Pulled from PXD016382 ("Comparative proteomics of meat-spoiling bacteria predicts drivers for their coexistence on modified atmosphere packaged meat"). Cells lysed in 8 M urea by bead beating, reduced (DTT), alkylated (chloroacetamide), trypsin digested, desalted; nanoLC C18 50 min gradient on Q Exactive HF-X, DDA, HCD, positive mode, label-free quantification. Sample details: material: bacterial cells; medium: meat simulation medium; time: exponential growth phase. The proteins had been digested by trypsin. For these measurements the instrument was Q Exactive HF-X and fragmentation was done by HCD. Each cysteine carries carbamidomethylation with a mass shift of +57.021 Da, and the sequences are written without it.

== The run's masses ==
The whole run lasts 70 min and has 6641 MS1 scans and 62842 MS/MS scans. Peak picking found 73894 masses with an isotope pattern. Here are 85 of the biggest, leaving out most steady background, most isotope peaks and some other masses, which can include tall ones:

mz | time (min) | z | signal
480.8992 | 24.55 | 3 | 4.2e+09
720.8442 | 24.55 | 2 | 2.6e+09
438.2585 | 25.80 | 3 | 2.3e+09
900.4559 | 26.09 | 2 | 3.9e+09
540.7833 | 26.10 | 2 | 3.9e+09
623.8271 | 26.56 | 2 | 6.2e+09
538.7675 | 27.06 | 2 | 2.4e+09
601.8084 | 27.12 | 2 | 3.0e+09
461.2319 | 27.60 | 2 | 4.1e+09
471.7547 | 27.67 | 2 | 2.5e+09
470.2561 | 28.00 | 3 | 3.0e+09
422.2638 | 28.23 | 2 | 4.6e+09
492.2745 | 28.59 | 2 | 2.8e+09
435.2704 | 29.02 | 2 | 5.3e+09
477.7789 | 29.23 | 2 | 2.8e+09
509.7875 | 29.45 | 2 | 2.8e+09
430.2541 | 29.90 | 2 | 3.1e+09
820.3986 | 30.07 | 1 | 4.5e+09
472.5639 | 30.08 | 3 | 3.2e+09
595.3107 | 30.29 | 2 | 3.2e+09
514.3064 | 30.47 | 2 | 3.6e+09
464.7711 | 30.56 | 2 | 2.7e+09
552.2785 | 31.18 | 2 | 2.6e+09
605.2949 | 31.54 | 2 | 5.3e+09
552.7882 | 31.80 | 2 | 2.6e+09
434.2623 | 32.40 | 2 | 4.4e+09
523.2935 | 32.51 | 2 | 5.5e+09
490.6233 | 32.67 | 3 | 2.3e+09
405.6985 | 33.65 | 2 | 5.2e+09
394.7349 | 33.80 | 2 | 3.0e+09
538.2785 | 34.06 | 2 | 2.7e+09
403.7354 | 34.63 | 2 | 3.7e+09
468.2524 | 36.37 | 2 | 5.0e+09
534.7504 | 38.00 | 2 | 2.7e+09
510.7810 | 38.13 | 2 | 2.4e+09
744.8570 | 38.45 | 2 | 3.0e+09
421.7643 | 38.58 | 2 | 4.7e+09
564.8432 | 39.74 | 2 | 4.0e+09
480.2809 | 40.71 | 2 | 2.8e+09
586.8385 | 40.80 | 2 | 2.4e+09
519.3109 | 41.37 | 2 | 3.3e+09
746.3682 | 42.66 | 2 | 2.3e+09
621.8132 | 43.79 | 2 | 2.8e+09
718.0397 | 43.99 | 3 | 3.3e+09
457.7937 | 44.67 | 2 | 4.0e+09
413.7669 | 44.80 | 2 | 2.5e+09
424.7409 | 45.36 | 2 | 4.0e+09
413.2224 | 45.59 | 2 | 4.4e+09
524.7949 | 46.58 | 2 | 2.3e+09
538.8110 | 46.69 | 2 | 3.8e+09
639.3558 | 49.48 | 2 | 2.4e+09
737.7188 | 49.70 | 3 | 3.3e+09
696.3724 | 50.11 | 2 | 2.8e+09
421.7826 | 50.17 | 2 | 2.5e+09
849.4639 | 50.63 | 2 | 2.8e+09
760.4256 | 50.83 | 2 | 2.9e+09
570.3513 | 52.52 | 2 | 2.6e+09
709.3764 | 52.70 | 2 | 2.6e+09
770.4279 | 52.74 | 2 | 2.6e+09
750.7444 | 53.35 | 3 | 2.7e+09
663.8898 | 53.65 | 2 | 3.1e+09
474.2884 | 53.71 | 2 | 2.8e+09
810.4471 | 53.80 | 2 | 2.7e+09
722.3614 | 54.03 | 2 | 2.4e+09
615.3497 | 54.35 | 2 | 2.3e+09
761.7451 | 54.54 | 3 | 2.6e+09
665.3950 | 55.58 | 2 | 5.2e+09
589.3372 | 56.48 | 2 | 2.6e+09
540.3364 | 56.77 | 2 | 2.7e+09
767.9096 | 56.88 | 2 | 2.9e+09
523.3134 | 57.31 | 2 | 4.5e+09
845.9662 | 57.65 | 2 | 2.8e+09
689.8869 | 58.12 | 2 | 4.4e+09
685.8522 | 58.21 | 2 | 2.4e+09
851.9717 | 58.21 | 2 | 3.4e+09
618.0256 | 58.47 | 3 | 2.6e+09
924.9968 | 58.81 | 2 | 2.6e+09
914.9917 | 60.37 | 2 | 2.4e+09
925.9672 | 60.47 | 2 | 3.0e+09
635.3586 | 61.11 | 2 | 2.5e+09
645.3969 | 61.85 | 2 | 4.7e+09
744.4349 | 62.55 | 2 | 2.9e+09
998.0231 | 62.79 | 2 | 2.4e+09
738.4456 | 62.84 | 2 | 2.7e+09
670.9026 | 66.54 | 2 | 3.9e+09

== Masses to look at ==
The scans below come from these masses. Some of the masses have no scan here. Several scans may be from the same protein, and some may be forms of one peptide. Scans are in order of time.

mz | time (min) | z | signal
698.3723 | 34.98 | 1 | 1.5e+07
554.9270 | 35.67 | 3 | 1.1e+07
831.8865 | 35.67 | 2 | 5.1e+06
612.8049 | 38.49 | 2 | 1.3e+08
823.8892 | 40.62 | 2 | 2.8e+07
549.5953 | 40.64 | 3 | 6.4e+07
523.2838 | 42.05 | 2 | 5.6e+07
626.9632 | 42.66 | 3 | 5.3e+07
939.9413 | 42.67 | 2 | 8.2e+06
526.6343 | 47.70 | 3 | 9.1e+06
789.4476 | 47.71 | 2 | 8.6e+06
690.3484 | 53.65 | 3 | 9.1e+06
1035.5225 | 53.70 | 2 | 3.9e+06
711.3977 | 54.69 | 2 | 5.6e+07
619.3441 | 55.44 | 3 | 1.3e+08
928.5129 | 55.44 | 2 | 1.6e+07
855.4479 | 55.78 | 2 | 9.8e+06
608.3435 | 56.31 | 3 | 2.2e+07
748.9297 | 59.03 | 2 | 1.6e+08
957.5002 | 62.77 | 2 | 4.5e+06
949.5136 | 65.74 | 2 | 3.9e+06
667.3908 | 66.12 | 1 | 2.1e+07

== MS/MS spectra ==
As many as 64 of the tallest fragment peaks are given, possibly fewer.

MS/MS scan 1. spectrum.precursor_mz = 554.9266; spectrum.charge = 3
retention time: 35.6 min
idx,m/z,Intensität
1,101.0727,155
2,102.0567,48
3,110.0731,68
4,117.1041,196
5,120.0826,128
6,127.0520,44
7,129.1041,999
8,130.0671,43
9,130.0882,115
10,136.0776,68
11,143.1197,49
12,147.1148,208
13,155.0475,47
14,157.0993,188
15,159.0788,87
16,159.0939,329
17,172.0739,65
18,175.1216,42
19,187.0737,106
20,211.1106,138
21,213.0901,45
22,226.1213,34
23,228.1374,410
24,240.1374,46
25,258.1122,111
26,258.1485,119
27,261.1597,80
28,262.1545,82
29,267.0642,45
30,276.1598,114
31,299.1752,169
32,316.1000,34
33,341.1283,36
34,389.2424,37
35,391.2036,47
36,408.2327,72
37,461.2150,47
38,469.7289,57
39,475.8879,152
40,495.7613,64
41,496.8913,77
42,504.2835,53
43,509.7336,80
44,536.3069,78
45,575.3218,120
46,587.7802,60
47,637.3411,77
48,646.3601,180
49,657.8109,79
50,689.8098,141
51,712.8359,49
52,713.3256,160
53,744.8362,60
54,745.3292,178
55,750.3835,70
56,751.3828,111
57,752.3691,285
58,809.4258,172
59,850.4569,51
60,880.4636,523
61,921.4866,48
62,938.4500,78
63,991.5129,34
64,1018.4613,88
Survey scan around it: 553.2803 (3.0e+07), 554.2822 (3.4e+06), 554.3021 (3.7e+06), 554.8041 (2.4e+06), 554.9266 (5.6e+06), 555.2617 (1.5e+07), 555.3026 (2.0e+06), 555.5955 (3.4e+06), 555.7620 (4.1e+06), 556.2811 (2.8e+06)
Possible sequences:
#1 GVQGM[+15.9949]GVHDDDFIEK (99%)
Assignments: 129.1041 (a2); 147.1148 (y1); 157.0993 (b2); 745.3292 (y13-NH3++); 101.0727 (imm Q); 689.8098 (y12++); 120.0826 (imm F); 258.1485 (y2-H2O); 130.0882 (y1-NH3); 276.1598 (y2); 1018.4613 (y8); 509.7336 (y8++); 657.8109 (y12-CH4SO++); 110.0731 (imm H); 587.7802 (y10++); 744.8362 (y13-H2O++); 102.0567 (imm E); 389.2424 (y3)
Probably co-isolated: VQAYAAIESR, charge 2, m/z 554.30; its peaks: 175.1216 (y1); 228.1374 (b2); 262.1545 (y2); 299.1752 (b3); 504.2835 (y4); 575.3218 (y5); 646.3601 (y6); 809.4258 (y7); 880.4636 (y8)

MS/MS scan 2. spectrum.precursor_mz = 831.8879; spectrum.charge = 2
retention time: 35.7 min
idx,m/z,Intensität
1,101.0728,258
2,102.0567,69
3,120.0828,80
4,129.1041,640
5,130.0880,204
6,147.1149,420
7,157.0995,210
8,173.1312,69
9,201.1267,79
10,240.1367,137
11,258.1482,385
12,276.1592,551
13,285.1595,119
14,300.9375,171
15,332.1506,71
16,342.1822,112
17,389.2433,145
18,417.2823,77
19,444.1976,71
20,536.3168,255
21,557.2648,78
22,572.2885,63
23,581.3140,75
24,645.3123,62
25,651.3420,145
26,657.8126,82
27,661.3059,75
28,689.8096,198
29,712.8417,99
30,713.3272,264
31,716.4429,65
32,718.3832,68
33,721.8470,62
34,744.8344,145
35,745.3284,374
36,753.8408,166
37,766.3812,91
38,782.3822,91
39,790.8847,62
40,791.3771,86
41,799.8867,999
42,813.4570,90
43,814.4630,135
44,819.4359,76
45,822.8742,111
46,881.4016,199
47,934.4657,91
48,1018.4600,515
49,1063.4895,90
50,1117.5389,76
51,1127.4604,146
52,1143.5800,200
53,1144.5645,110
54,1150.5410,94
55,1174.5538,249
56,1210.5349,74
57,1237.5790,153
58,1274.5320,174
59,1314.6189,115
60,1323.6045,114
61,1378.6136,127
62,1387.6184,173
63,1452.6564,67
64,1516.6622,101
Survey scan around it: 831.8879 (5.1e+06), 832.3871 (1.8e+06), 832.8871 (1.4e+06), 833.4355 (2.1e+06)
The same neutral mass as scan 1, in a different charge state and at about the same time. Shared peaks include that scan's b2, y1, y2, y3, y8 and y12++.
Possible sequences:
#1 GVQGM[+15.9949]GVHDDDFIEK (99%)
Assignments: 799.8867 (p-CH4SO++); 129.1041 (a2); 276.1592 (y2); 1018.4600 (y8); 147.1149 (y1); 258.1482 (y2-H2O); 745.3284 (y13-NH3++); 101.0728 (imm Q); 536.3168 (y4); 1174.5538 (y10); 157.0995 (b2); 130.0880 (y1-NH3); 881.4016 (y7); 689.8096 (y12++); 1274.5320 (b12); 1387.6184 (b13); 753.8408 (y13++); 1127.4604 (b11); 651.3420 (y5); 389.2433 (y3); 744.8344 (y13-H2O++); 1378.6136 (y12); 285.1595 (b3); 1314.6189 (y12-CH4SO); 342.1822 (b4); 822.8742 (p-H2O++); 1516.6622 (b14); 657.8126 (y12-CH4SO++); 120.0828 (imm F); 1117.5389 (y9); 661.3059 (y11++); 581.3140 (b7-CH4SO); 1210.5349 (b12-CH4SO); 102.0567 (imm E); 1452.6564 (b14-CH4SO); 645.3123 (b7)

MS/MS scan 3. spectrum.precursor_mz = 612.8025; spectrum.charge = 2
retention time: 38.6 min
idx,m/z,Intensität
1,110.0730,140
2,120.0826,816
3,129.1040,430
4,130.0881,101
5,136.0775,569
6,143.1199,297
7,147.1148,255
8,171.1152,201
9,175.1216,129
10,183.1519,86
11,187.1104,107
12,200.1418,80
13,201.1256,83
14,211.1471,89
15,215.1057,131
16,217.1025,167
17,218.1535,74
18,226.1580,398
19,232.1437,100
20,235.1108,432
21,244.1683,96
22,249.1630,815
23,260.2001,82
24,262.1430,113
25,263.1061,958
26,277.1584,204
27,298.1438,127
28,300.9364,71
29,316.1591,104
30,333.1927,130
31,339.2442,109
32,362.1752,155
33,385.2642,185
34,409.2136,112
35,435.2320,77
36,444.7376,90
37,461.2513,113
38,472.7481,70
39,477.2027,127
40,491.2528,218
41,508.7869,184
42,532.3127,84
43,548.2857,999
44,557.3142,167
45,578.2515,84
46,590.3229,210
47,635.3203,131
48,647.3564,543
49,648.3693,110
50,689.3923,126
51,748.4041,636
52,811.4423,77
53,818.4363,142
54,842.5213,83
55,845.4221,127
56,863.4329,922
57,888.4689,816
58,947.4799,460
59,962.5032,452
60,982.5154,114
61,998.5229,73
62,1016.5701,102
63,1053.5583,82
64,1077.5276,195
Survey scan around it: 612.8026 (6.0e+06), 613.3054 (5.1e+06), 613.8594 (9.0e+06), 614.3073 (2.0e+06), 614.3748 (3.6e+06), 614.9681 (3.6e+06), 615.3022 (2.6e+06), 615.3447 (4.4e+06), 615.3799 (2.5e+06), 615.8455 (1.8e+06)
Possible sequences:
#1 FDVDTVSQTGR (99%)
Assignments: 548.2857 (y5); 263.1061 (b2); 863.4329 (y8); 120.0826 (imm F); 748.4041 (y7); 647.3564 (y6); 962.5032 (y9); 235.1108 (a2); 1077.5276 (y10); 362.1752 (b3); 215.1057 (internal DV); 333.1927 (y3); 175.1216 (y1); 845.4221 (y8-H2O); 477.2027 (b4); 461.2513 (y4); 187.1104 (internal VS); 232.1437 (y2); 578.2515 (b5); 201.1256 (internal TV); 472.7481 (y9-H2O++)
Probably co-isolated: YIEEVVGSEAK, charge 2, m/z 612.32; its peaks: 147.1148 (y1); 218.1535 (y2); 277.1584 (b2); 491.2528 (y5); 590.3229 (y6); 689.3923 (y7); 818.4363 (y8); 947.4799 (y9)

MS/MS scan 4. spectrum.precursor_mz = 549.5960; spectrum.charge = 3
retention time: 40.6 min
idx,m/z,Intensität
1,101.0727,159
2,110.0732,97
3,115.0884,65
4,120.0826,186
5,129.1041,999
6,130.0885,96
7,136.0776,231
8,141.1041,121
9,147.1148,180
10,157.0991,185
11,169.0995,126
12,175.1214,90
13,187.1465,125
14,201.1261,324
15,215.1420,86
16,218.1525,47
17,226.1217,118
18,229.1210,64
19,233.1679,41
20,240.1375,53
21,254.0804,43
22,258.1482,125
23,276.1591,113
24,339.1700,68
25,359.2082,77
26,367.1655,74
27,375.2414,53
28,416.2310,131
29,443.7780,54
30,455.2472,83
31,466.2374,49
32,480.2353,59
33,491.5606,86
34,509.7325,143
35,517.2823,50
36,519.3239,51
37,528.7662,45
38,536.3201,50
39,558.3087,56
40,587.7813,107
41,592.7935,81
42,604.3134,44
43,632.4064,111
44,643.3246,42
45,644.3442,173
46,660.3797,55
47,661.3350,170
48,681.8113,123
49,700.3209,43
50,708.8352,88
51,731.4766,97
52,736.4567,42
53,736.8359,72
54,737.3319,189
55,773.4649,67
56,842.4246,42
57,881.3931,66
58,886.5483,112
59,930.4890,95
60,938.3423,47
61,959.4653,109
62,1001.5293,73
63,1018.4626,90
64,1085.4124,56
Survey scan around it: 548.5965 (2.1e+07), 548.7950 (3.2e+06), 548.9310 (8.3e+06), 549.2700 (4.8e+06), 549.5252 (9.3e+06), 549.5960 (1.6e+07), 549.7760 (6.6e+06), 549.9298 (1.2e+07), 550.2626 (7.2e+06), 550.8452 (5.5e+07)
Against scan 1, this peptide measures about 15.99 Da lighter. The peaks in common include scan 1's b2, y1, y2, y8, y8++ and y10++. Moved by the same mass, divided by the ion's charge: that scan's y12++ to 681.8113.
Possible sequences:
#1 GVQGMGVHDDDFIEK (99%)
Assignments: 129.1041 (a2); 737.3319 (y13-NH3++); 120.0826 (imm F); 157.0991 (b2); 147.1148 (y1); 101.0727 (imm Q); 509.7325 (y8++); 258.1482 (y2-H2O); 681.8113 (y12++); 276.1591 (y2); 587.7813 (y10++); 110.0732 (imm H); 130.0885 (y1-NH3); 1018.4626 (y8); 736.8359 (y13-H2O++); 536.3201 (y4)

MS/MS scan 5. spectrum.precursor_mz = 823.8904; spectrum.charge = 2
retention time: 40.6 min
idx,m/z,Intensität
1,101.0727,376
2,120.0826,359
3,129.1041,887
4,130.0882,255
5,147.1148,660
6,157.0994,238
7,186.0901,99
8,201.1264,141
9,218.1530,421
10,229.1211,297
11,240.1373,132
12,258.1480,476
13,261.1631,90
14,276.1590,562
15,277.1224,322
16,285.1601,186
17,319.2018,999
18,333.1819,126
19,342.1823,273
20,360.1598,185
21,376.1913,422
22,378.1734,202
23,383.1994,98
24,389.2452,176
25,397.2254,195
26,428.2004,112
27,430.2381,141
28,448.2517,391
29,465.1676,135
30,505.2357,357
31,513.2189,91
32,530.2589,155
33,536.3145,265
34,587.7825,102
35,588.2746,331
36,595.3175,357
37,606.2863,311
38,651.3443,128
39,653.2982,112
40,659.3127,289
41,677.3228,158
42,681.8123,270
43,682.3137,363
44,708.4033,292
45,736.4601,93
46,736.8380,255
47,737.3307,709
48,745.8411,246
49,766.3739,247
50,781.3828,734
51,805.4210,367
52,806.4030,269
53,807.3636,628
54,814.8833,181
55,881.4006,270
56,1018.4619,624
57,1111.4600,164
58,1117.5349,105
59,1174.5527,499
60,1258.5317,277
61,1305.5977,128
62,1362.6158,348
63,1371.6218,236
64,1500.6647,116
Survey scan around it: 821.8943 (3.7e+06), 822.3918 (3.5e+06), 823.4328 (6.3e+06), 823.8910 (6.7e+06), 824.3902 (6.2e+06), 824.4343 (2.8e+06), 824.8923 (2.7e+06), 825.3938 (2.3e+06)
The same neutral mass as scan 4, at another charge and at about the same time. The peaks in common include that scan's b2, y1, y2, y4, y8, y10++ and y12++.
Possible sequences:
#1 GVQGMGVHDDDFIEK (99%)
Assignments: 129.1041 (a2); 737.3307 (y13-NH3++); 147.1148 (y1); 1018.4619 (y8); 276.1590 (y2); 1174.5527 (y10); 258.1480 (y2-H2O); 376.1913 (internal DFI); 101.0727 (imm Q); 682.3137 (y12++ iso1); 120.0826 (imm F); 505.2357 (internal DFIE); 1362.6158 (y12); 1258.5317 (b12); 342.1823 (b4); 681.8123 (y12++); 881.4006 (b9); 536.3145 (y4); 130.0882 (y1-NH3); 736.8380 (y13-H2O++); 766.3739 (b8); 745.8411 (y13++); 157.0994 (b2); 1371.6218 (b13); 285.1601 (b3); 814.8833 (p-H2O++); 389.2452 (y3); 1111.4600 (b11); 1305.5977 (y11); 651.3443 (y5); 1500.6647 (b14); 653.2982 (y11++); 1117.5349 (y9); 587.7825 (y10++); 186.0901 (internal QG); 513.2189 (b6-NH3); 261.1631 (internal FI)

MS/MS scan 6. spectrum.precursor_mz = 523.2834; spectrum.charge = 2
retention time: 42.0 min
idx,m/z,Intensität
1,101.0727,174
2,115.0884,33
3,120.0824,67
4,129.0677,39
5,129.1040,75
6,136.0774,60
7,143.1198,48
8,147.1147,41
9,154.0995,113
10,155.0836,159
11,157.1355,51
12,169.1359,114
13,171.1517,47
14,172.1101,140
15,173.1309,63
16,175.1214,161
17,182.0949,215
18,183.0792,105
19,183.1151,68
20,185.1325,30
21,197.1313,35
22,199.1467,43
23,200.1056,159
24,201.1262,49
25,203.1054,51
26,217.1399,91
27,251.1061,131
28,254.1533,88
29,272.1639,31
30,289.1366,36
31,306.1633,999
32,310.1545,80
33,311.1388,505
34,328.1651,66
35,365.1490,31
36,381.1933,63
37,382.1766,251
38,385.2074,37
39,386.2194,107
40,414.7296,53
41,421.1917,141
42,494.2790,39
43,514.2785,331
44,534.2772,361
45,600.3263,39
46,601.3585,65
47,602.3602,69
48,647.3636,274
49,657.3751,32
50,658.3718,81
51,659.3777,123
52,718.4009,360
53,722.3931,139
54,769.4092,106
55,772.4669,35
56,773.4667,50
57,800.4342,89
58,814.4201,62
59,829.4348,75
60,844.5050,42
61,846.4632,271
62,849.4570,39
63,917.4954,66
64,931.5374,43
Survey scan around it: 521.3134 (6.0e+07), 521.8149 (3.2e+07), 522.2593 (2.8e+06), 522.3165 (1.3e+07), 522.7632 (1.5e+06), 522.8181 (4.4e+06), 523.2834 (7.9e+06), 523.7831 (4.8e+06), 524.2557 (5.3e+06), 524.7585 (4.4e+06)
Possible sequences:
#1 QAQAILDMR (99%)
Assignments: 306.1633 (y2); 311.1388 (b3-NH3); 534.2772 (y4); 718.4009 (y6); 514.2785 (p-H2O++); 647.3636 (y5); 846.4632 (y7); 382.1766 (b4-NH3); 182.0949 (b2-H2O); 101.0727 (a1); 175.1214 (y1); 200.1056 (b2); 421.1917 (y3); 172.1101 (a2); 722.3931 (b7-H2O); 183.0792 (b2-NH3); 310.1545 (b3-H2O); 829.4348 (y7-NH3); 917.4954 (y8); 328.1651 (b3); 381.1933 (b4-H2O); 414.7296 (y7-H2O++); 157.1355 (internal AI-CO); 494.2790 (b5-H2O); 289.1366 (y2-NH3); 185.1325 (internal AI)

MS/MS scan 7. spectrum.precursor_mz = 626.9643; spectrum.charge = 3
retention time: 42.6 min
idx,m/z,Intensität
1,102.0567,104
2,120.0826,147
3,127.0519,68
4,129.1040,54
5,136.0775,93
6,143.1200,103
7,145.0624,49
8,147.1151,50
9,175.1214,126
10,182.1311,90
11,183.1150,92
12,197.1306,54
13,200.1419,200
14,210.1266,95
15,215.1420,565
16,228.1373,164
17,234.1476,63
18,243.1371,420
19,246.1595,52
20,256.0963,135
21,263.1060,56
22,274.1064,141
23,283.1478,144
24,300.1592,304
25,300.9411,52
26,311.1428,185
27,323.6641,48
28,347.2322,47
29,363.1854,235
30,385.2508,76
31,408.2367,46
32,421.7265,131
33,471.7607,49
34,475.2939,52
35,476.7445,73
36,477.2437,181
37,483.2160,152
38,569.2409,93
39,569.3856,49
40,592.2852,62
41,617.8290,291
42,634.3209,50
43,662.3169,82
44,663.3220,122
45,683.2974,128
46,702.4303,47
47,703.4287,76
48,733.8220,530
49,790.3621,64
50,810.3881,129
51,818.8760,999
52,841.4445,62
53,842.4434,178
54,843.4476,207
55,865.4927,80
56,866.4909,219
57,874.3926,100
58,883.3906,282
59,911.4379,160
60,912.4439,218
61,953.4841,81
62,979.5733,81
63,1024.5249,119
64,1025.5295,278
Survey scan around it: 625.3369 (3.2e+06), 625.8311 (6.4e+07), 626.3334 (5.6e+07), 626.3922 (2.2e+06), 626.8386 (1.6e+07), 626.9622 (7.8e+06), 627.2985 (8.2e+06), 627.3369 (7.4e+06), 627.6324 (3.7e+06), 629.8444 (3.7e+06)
Possible sequences:
#1 IEGITDLGDESDRDGMR (99%)
Assignments: 818.8760 (y15++); 215.1420 (a2); 733.8220 (y13++); 243.1371 (b2); 300.1592 (b3); 883.3906 (y16++); 363.1854 (y3); 483.2160 (y8++); 683.2974 (y12++); 175.1214 (y1); 102.0567 (imm E); 874.3926 (y16-H2O++); 569.2409 (y10++); 790.3621 (y14++); 634.3209 (y5)
Probably co-isolated: GSELYQVQLSK, charge 2, m/z 626.34; its peaks: 145.0624 (b2); 147.1151 (y1); 234.1476 (y2); 274.1064 (b3); 347.2322 (y3); 475.2939 (y4); 865.4927 (y7)

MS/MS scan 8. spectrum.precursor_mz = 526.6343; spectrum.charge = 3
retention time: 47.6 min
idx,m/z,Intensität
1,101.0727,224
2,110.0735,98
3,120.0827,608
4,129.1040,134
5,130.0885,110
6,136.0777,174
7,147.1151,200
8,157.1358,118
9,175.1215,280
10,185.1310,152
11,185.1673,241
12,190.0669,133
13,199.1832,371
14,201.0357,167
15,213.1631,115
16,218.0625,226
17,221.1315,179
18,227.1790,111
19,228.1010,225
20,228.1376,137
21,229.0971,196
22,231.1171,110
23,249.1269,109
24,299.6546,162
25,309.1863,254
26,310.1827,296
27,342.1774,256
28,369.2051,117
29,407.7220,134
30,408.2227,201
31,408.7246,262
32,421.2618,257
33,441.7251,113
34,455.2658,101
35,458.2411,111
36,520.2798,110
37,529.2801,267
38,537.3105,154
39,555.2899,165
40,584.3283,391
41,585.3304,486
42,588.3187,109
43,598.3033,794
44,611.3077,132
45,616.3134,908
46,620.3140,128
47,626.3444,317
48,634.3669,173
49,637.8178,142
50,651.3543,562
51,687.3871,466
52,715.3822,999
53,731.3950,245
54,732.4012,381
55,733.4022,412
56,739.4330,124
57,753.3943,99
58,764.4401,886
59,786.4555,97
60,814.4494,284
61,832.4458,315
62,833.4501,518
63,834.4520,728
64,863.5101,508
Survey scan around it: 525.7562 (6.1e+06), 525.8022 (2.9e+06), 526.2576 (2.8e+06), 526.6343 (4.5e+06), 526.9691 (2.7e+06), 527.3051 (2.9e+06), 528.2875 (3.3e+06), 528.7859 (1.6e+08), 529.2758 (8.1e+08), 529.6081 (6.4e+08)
Possible sequences:
#1 RDVSASVVLNNLYK (99%)
Assignments: 715.3822 (b7); 616.3134 (b6); 764.4401 (y6); 598.3033 (b6-H2O); 651.3543 (y5); 863.5101 (y7); 687.3871 (a7); 626.3444 (b12-NH3++); 310.1827 (y2); 814.4494 (b8); 529.2801 (b5); 147.1151 (y1); 136.0777 (imm Y); 299.6546 (b6-H2O++); 537.3105 (y4); 129.1040 (y1-H2O); 458.2411 (b4); 520.2798 (y4-NH3); 130.0885 (y1-NH3); 588.3187 (a6); 455.2658 (b9-H2O++); 786.4555 (a8)

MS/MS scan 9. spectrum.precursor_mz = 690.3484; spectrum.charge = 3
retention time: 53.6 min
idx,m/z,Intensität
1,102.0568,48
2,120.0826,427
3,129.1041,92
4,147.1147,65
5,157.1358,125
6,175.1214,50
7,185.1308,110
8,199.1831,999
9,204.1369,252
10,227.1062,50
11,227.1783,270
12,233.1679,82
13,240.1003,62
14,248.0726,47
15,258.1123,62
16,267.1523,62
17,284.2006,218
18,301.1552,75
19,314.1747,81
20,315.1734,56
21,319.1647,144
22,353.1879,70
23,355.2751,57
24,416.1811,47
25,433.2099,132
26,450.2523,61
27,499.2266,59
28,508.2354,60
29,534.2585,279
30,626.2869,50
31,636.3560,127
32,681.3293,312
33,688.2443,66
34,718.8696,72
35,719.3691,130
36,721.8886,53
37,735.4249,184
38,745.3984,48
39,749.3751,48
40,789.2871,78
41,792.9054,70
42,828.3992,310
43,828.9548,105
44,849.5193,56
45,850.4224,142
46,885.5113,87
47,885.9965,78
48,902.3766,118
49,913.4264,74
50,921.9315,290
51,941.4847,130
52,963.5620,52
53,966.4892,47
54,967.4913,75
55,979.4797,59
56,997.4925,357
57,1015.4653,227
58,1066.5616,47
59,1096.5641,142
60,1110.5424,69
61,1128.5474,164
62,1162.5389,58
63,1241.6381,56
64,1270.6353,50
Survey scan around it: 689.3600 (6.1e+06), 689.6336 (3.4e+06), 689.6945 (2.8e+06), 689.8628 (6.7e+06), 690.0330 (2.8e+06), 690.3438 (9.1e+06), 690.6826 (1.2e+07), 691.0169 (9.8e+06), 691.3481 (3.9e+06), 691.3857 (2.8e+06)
Possible sequences:
#1 LISCSTHDTLLFFTNN[+0.9840]GK (98%)
Assignments: 199.1831 (a2); 120.0826 (imm F); 681.3293 (y6); 828.3992 (y7); 921.9315 (y16++); 534.2585 (y5); 227.1783 (b2); 204.1369 (y2); 1015.4653 (b9); 1128.5474 (b10); 319.1647 (y3); 433.2099 (y4); 941.4847 (y8); 129.1041 (y1-H2O); 301.1552 (y3-H2O); 913.4264 (y16-NH3++); 1110.5424 (b10-H2O); 147.1147 (y1); 508.2354 (b9++); 499.2266 (b9-H2O++); 1241.6381 (b11); 248.0726 (internal SC); 416.1811 (y4-NH3)

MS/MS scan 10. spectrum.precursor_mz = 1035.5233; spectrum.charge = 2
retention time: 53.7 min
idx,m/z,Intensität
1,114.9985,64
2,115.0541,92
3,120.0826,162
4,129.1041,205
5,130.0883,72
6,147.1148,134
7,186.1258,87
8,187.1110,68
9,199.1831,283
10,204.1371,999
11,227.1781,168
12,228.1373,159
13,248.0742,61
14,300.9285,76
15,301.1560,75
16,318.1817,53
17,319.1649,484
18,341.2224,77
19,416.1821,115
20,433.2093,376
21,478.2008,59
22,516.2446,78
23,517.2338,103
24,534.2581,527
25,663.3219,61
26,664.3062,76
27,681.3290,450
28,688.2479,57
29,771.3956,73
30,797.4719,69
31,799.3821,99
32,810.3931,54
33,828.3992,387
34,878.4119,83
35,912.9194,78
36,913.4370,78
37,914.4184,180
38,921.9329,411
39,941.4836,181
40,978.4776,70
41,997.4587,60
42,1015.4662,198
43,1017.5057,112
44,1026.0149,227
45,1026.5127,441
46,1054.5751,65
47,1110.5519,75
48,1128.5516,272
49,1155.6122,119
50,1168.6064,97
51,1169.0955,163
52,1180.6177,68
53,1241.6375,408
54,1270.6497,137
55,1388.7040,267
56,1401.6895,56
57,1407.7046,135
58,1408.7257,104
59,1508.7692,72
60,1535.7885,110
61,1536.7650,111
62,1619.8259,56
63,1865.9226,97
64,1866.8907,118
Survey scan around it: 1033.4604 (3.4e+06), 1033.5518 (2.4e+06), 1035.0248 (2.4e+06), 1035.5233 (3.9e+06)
Possible sequences:
#1 LISCSTHDTLLFFTNN[+0.9840]GK via the M+1 peak (90%)
Assignments: 204.1371 (y2); 534.2581 (y5); 319.1649 (y3); 681.3290 (y6); 1026.5127 (p-NH3++); 921.9329 (y16++); 1241.6375 (b11); 828.3992 (y7); 433.2093 (y4); 199.1831 (a2); 1128.5516 (b10); 1388.7040 (b12); 1026.0149 (p-H2O++); 129.1041 (y1-H2O); 1015.4662 (b9); 941.4836 (y8); 914.4184 (b8); 227.1781 (b2); 120.0826 (imm F); 1270.6497 (y11); 1407.7046 (y12); 147.1148 (y1); 1155.6122 (y10); 416.1821 (y4-NH3); 1535.7885 (b13); 517.2338 (y5-NH3); 799.3821 (b7); 186.1258 (y2-H2O); 878.4119 (y15++); 516.2446 (y5-H2O); 912.9194 (y16-H2O++); 664.3062 (y6-NH3); 301.1560 (y3-H2O); 771.3956 (a7); 1508.7692 (y13); 130.0883 (y1-NH3); 978.4776 (y17++); 187.1110 (y2-NH3); 1054.5751 (y9); 663.3219 (y6-H2O); 248.0742 (internal SC); 997.4587 (b9-H2O); 478.2008 (internal FTNN[+0.9840]); 810.3931 (y7-H2O)

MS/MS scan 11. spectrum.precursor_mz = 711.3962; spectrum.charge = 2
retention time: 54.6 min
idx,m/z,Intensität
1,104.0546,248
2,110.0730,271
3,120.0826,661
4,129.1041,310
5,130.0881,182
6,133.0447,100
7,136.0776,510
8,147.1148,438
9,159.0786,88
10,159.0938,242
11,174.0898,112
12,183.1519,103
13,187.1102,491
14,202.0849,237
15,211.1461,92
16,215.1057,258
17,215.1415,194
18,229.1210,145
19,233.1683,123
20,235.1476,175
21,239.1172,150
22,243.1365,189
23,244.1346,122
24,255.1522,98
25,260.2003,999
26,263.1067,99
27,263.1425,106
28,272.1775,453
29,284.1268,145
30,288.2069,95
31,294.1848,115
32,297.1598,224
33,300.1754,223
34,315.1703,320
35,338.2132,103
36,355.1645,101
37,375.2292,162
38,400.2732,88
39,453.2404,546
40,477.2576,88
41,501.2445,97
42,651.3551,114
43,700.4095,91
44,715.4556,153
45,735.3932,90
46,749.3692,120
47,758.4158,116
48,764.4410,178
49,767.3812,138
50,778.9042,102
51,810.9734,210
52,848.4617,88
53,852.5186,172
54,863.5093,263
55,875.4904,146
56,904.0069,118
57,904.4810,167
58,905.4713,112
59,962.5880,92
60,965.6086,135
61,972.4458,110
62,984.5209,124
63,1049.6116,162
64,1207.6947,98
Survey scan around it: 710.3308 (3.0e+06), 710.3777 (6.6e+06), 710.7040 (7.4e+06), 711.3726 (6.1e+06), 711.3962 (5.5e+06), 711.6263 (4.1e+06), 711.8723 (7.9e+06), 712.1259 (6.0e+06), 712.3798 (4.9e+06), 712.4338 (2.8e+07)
Against scan 8, the neutral mass is about 156.10 Da lighter. Shared peaks include scan 8's y1, y5, y6 and y7.
Possible sequences:
#1 DVSASVVLNNLYK (99%)
Assignments: 136.0776 (imm Y); 187.1102 (a2); 147.1148 (y1); 129.1041 (y1-H2O); 863.5093 (y7); 215.1057 (b2); 130.0881 (y1-NH3); 764.4410 (y6); 1049.6116 (y9); 284.1268 (b3-H2O); 651.3551 (y5); 355.1645 (b4-H2O); 1207.6947 (y11); 962.5880 (y8)

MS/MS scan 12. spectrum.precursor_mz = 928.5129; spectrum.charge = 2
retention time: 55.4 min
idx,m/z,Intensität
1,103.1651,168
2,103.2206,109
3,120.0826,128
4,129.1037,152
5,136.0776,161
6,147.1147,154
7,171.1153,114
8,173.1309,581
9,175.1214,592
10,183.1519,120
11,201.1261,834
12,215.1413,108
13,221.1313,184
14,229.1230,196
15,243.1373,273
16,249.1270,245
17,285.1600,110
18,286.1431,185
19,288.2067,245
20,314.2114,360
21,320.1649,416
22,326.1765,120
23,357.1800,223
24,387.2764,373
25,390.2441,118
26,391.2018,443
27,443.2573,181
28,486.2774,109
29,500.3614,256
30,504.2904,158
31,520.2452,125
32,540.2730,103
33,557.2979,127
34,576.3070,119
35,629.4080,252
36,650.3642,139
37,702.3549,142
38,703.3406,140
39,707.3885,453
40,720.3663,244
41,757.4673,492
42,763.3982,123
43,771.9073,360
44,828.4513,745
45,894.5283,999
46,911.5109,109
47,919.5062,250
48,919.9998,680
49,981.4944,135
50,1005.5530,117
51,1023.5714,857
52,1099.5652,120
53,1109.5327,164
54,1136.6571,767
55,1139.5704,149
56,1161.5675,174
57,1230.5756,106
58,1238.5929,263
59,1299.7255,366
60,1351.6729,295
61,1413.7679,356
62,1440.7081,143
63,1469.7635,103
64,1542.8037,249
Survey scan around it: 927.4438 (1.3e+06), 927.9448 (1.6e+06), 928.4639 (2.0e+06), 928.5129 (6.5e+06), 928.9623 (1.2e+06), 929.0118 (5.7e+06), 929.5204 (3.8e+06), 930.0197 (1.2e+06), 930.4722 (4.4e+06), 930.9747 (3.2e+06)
Possible sequences:
#1 SILENYLEHQEIVIR (99%)
Assignments: 894.5283 (y7); 1023.5714 (y8); 201.1261 (b2); 1136.6571 (y9); 828.4513 (y13++); 919.9998 (p-NH3++); 175.1214 (y1); 173.1309 (a2); 757.4673 (y6); 707.3885 (y11++); 391.2018 (internal NYL); 387.2764 (y3); 1299.7255 (y10); 314.2114 (b3); 771.9073 (y12++); 1413.7679 (y11); 243.1373 (internal LE); 500.3614 (y4); 629.4080 (y5); 919.5062 (p-H2O++); 1542.8037 (y12); 288.2067 (y2); 720.3663 (b6); 357.1800 (internal LEN); 443.2573 (b4); 136.0776 (imm Y); 702.3549 (b6-H2O); 703.3406 (b6-NH3); 650.3642 (y10++); 557.2979 (b5); 520.2452 (internal LENY); 763.3982 (y12-NH3++); 1099.5652 (b9); 1005.5530 (y8-H2O); 215.1413 (internal LE-CO); 540.2730 (b5-NH3)

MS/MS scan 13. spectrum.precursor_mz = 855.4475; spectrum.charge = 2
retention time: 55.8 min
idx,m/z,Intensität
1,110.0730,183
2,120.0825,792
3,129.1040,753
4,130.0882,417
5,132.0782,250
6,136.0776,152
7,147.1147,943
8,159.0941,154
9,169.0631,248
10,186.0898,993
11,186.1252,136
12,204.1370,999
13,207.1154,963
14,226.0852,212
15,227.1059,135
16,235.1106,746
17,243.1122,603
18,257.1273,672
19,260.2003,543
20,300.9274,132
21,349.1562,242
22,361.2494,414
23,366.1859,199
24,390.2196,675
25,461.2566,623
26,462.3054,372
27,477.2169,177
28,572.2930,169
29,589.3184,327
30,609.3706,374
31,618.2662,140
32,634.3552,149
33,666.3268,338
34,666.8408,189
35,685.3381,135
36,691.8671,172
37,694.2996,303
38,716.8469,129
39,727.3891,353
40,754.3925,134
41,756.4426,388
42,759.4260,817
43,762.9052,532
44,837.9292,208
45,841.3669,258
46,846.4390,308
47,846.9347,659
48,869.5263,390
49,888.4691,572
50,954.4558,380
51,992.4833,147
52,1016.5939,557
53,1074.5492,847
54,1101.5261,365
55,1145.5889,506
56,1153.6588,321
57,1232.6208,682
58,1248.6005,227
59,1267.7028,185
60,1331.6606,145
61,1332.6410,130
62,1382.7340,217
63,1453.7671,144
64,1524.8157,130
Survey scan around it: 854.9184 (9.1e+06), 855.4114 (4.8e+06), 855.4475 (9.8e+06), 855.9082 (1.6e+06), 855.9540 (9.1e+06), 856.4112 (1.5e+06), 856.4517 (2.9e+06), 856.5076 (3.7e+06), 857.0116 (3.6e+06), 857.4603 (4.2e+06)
Possible sequences:
#1 GQAADNHFLFFTTLK (99%)
Assignments: 186.0898 (b2); 147.1147 (y1); 120.0825 (imm F); 129.1040 (y1-H2O); 257.1273 (b3); 846.9347 (p-NH3++); 1016.5939 (y8); 260.2003 (y2); 762.9052 (y13++); 130.0882 (y1-NH3); 361.2494 (y3); 869.5263 (y7); 756.4426 (y6); 954.4558 (b9); 609.3706 (y5); 1101.5261 (b10); 727.3891 (y12++); 666.3268 (b12-H2O++); 1153.6588 (y9); 846.4390 (p-H2O++); 694.2996 (b7); 841.3669 (b8); 169.0631 (b2-NH3); 1248.6005 (b11); 1382.7340 (y11); 1267.7028 (y10); 110.0730 (imm H); 691.8671 (y11++); 634.3552 (y10++); 1453.7671 (y12); 754.3925 (y13-NH3++); 1524.8157 (y13); 716.8469 (b13-H2O++)
Probably co-isolated: SFNQSAWEGLQAWGK, charge 2, m/z 854.92; its peaks: 204.1370 (y2); 235.1106 (b2); 349.1562 (b3); 390.2196 (y3); 461.2566 (y4); 477.2169 (b4); 589.3184 (y5); 759.4260 (y7); 888.4691 (y8); 1074.5492 (y9); 1145.5889 (y10); 1232.6208 (y11)

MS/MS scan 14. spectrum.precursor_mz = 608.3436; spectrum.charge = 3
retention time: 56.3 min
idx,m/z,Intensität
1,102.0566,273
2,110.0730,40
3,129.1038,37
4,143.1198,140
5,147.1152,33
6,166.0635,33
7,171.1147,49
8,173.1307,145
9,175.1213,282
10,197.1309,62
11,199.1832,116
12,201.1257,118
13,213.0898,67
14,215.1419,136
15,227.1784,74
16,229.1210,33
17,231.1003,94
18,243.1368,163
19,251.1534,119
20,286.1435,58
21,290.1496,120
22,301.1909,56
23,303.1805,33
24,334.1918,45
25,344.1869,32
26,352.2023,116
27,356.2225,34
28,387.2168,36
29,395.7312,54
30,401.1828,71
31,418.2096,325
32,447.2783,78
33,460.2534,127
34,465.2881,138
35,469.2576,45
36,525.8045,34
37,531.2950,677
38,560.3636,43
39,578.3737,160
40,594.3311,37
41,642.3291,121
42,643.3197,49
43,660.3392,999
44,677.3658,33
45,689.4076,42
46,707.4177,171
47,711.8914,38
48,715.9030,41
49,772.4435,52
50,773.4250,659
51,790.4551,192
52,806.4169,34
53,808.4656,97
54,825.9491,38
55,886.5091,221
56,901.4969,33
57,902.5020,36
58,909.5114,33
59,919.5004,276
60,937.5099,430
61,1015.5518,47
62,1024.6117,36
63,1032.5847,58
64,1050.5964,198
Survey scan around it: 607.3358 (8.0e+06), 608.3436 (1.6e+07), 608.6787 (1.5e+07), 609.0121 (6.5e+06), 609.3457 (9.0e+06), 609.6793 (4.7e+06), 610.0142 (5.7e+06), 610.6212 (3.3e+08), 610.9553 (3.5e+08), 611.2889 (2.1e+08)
Possible sequences:
#1 IHTIIETELLEIQDR (98%)
Assignments: 660.3392 (y5); 531.2950 (y4); 773.4250 (y6); 937.5099 (b8); 418.2096 (y3); 175.1213 (y1); 919.5004 (b8-H2O); 102.0566 (imm E); 886.5091 (y7); 1050.5964 (b9); 790.4551 (b7-H2O); 707.4177 (b6); 243.1368 (internal IE); 578.3737 (b5); 465.2881 (b4); 215.1419 (internal TI); 460.2534 (b8-H2O++); 642.3291 (y5-H2O); 290.1496 (y2); 251.1534 (b2); 352.2023 (b3); 199.1832 (internal II-CO); 808.4656 (b7); 231.1003 (internal ET); 447.2783 (b4-H2O); 227.1784 (internal II); 401.1828 (y3-NH3); 213.0898 (internal ET-H2O); 197.1309 (internal TI-H2O); 1032.5847 (b9-H2O); 395.7312 (b7-H2O++); 1015.5518 (y8); 334.1918 (b3-H2O); 469.2576 (b8++); 560.3636 (b5-H2O); 689.4076 (b6-H2O); 110.0730 (imm H); 387.2168 (y6++); 525.8045 (b9++); 356.2225 (internal IIE); 909.5114 (a8); 344.1869 (internal IET)

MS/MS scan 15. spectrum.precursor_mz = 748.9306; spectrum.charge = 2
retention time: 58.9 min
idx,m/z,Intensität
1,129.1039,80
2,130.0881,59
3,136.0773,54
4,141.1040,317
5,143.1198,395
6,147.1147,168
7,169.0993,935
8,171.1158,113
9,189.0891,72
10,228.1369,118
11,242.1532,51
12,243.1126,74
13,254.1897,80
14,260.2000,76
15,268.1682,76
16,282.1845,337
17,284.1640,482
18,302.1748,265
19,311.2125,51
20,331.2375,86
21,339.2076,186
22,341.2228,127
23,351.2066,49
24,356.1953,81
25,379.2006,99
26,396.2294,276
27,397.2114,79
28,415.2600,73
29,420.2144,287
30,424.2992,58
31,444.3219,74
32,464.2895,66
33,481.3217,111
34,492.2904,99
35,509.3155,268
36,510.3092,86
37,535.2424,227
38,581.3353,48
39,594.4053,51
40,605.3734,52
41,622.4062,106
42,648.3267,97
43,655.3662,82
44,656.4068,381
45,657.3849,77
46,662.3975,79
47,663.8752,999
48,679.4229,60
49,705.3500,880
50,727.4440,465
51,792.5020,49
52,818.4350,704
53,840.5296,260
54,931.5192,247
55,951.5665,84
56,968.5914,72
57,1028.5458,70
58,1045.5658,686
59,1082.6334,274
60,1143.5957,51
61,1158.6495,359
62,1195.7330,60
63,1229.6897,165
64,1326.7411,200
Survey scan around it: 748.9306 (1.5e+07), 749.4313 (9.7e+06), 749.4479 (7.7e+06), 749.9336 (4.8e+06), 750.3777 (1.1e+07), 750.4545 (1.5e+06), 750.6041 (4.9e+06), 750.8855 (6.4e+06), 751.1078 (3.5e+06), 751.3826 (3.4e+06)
Possible sequences:
#1 GIPAINLLGIDSGEK (99%)
Assignments: 663.8752 (y13++); 169.0993 (internal PA); 705.3500 (y7); 818.4350 (y8); 1045.5658 (y10); 143.1198 (a2); 1158.6495 (y11); 282.1845 (internal IPA); 141.1040 (internal PA-CO); 420.2144 (y4); 396.2294 (internal PAIN); 509.3155 (internal PAINL); 931.5192 (y9); 535.2424 (y5); 1326.7411 (y13); 339.2076 (b4); 147.1147 (y1); 1229.6897 (y12); 341.2228 (internal INL); 228.1369 (internal IN); 171.1158 (b2); 648.3267 (y6); 655.3662 (y13-NH3++); 129.1039 (y1-H2O); 662.3975 (b7-NH3); 268.1682 (b3); 1028.5458 (y10-NH3); 679.4229 (b7); 130.0881 (y1-NH3); 311.2125 (a4); 792.5020 (b8)
Probably co-isolated: STLLNQIAPDLALK, charge 2, m/z 748.95; its peaks: 189.0891 (b2); 260.2000 (y2); 302.1748 (b3); 331.2375 (y3); 415.2600 (b4); 444.3219 (y4); 656.4068 (y6); 727.4440 (y7); 840.5296 (y8); 968.5914 (y9); 1082.6334 (y10)

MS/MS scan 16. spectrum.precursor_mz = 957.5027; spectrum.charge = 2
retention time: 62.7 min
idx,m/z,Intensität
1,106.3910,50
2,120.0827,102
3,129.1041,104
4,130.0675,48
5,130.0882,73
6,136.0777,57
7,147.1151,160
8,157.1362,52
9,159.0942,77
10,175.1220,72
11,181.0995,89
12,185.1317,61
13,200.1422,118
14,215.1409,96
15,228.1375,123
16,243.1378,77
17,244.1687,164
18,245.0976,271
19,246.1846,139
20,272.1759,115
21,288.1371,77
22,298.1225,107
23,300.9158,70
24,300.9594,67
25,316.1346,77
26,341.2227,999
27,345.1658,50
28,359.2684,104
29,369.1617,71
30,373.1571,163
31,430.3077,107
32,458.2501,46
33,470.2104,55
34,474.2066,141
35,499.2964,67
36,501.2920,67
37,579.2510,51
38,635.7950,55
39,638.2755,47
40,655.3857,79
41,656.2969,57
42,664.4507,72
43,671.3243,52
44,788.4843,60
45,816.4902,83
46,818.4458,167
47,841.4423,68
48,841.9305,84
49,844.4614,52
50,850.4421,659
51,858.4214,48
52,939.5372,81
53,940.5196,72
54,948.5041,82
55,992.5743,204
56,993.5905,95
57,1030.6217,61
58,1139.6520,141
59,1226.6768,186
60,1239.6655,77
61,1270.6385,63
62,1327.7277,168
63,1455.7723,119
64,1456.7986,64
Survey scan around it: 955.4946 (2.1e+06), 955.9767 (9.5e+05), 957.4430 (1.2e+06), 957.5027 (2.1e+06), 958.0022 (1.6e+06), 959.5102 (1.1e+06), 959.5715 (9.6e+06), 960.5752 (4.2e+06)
Possible sequences:
#1 LTPM[+15.9949]QTSFGFNMLAIVK (90%)
Assignments: 850.4421 (y15++); 992.5743 (y9); 1226.6768 (y11); 1327.7277 (y12); 818.4458 (y15-CH4SO++); 373.1571 (internal PM[+15.9949]Q); 147.1151 (y1); 1139.6520 (y10); 474.2066 (internal TPM[+15.9949]Q); 246.1846 (y2); 430.3077 (y4); 129.1041 (y1-H2O); 359.2684 (y3); 120.0827 (imm F); 215.1409 (b2); 841.9305 (y15-NH3++); 948.5041 (p-H2O++); 130.0882 (y1-NH3); 841.4423 (y15-H2O++); 788.4843 (y7)

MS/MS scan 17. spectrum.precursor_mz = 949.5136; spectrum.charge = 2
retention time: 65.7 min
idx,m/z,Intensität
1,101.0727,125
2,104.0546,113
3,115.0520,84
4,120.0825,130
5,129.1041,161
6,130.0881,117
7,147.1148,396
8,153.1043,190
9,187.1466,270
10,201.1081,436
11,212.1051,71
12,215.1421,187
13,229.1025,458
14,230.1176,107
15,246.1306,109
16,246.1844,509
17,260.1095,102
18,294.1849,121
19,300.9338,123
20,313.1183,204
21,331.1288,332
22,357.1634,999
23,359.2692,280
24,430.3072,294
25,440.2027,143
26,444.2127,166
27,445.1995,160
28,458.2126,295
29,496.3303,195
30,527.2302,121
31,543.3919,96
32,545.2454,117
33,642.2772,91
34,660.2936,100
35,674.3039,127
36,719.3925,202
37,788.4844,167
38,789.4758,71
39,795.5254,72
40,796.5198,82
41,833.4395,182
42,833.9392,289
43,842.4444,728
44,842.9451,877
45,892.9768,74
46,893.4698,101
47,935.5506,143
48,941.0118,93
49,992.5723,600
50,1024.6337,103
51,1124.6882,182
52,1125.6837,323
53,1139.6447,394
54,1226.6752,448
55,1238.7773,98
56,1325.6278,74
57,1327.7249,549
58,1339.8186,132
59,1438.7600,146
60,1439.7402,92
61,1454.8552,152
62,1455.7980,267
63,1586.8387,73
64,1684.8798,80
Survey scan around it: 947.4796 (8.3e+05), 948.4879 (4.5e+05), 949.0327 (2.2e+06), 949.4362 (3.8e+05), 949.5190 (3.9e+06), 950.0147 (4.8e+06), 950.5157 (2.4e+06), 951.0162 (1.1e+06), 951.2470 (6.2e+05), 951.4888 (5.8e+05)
Against scan 16, the neutral mass is about 15.98 Da lighter. Shared peaks include that scan's y2, y3, y4, y7, y9, y10, y11 and y12. Moved by the same mass, divided by the ion's charge: scan 16's y15++ to 842.4444.
Possible sequences:
#1 LTPMQTSFGFNMLAIVK (99%)
Assignments: 357.1634 (internal PMQ); 842.9451 (y15++ iso1); 842.4444 (y15++); 992.5723 (y9); 1327.7249 (y12); 246.1844 (y2); 229.1025 (internal PM); 1226.6752 (y11); 201.1081 (internal PM-CO); 147.1148 (y1); 1139.6447 (y10); 458.2126 (internal TPMQ); 430.3072 (y4); 833.9392 (y15-H2O++ iso1); 359.2692 (y3); 187.1466 (a2); 1455.7980 (y13); 719.3925 (y13-H2O++); 215.1421 (b2); 833.4395 (y15-H2O++); 788.4844 (y7); 129.1041 (y1-H2O); 1438.7600 (y13-NH3); 935.5506 (y8); 120.0825 (imm F); 101.0727 (imm Q); 294.1849 (b3-H2O); 130.0881 (y1-NH3); 545.2454 (internal PMQTS); 104.0546 (imm M); 230.1176 (internal QT); 260.1095 (internal MQ); 543.3919 (y5); 892.9768 (y16++); 1586.8387 (y14); 212.1051 (internal QT-H2O)

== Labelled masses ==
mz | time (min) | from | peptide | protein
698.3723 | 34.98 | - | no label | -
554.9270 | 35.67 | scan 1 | GVQGM[+15.9949]GVHDDDFIEK | gyrA
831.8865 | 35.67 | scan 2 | GVQGM[+15.9949]GVHDDDFIEK | gyrA
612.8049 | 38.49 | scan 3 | FDVDTVSQTGR | gyrA
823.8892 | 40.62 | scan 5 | GVQGMGVHDDDFIEK | gyrA
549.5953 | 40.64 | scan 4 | GVQGMGVHDDDFIEK | gyrA
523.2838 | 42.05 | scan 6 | QAQAILDMR | gyrA
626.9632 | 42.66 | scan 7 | IEGITDLGDESDRDGMR | gyrA
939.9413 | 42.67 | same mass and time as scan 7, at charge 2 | IEGITDLGDESDRDGMR | gyrA
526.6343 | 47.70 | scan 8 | RDVSASVVLNNLYK | gyrA
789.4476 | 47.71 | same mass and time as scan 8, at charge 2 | RDVSASVVLNNLYK | gyrA
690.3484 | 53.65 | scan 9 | LISCSTHDTLLFFTNN[+0.9840]GK | gyrA
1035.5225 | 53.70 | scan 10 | LISCSTHDTLLFFTNN[+0.9840]GK via the M+1 peak | gyrA
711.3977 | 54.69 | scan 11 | DVSASVVLNNLYK | gyrA
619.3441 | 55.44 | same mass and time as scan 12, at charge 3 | SILENYLEHQEIVIR | gyrA
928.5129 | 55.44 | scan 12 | SILENYLEHQEIVIR | gyrA
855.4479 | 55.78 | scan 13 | GQAADNHFLFFTTLK | gyrA
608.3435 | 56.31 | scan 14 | IHTIIETELLEIQDR | gyrA
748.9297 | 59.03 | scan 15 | GIPAINLLGIDSGEK | gyrA
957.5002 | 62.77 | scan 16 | LTPM[+15.9949]QTSFGFNMLAIVK | gyrA
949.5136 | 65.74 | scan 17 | LTPMQTSFGFNMLAIVK | gyrA
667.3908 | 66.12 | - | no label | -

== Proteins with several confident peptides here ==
- Scans 1, 2, 3, 4, 5, 6, 7, 8, 9, 10, 11, 12, 13, 14, 15, 16 and 17: 12 peptides of DNA gyrase subunit A (gyrA, A0AAW9K1X2). These scans cover residues 286-302, 309-339, 349-363, 420-428, 464-478, 533-565, 583-597, 606-620 and 775-785 of its 849 residues.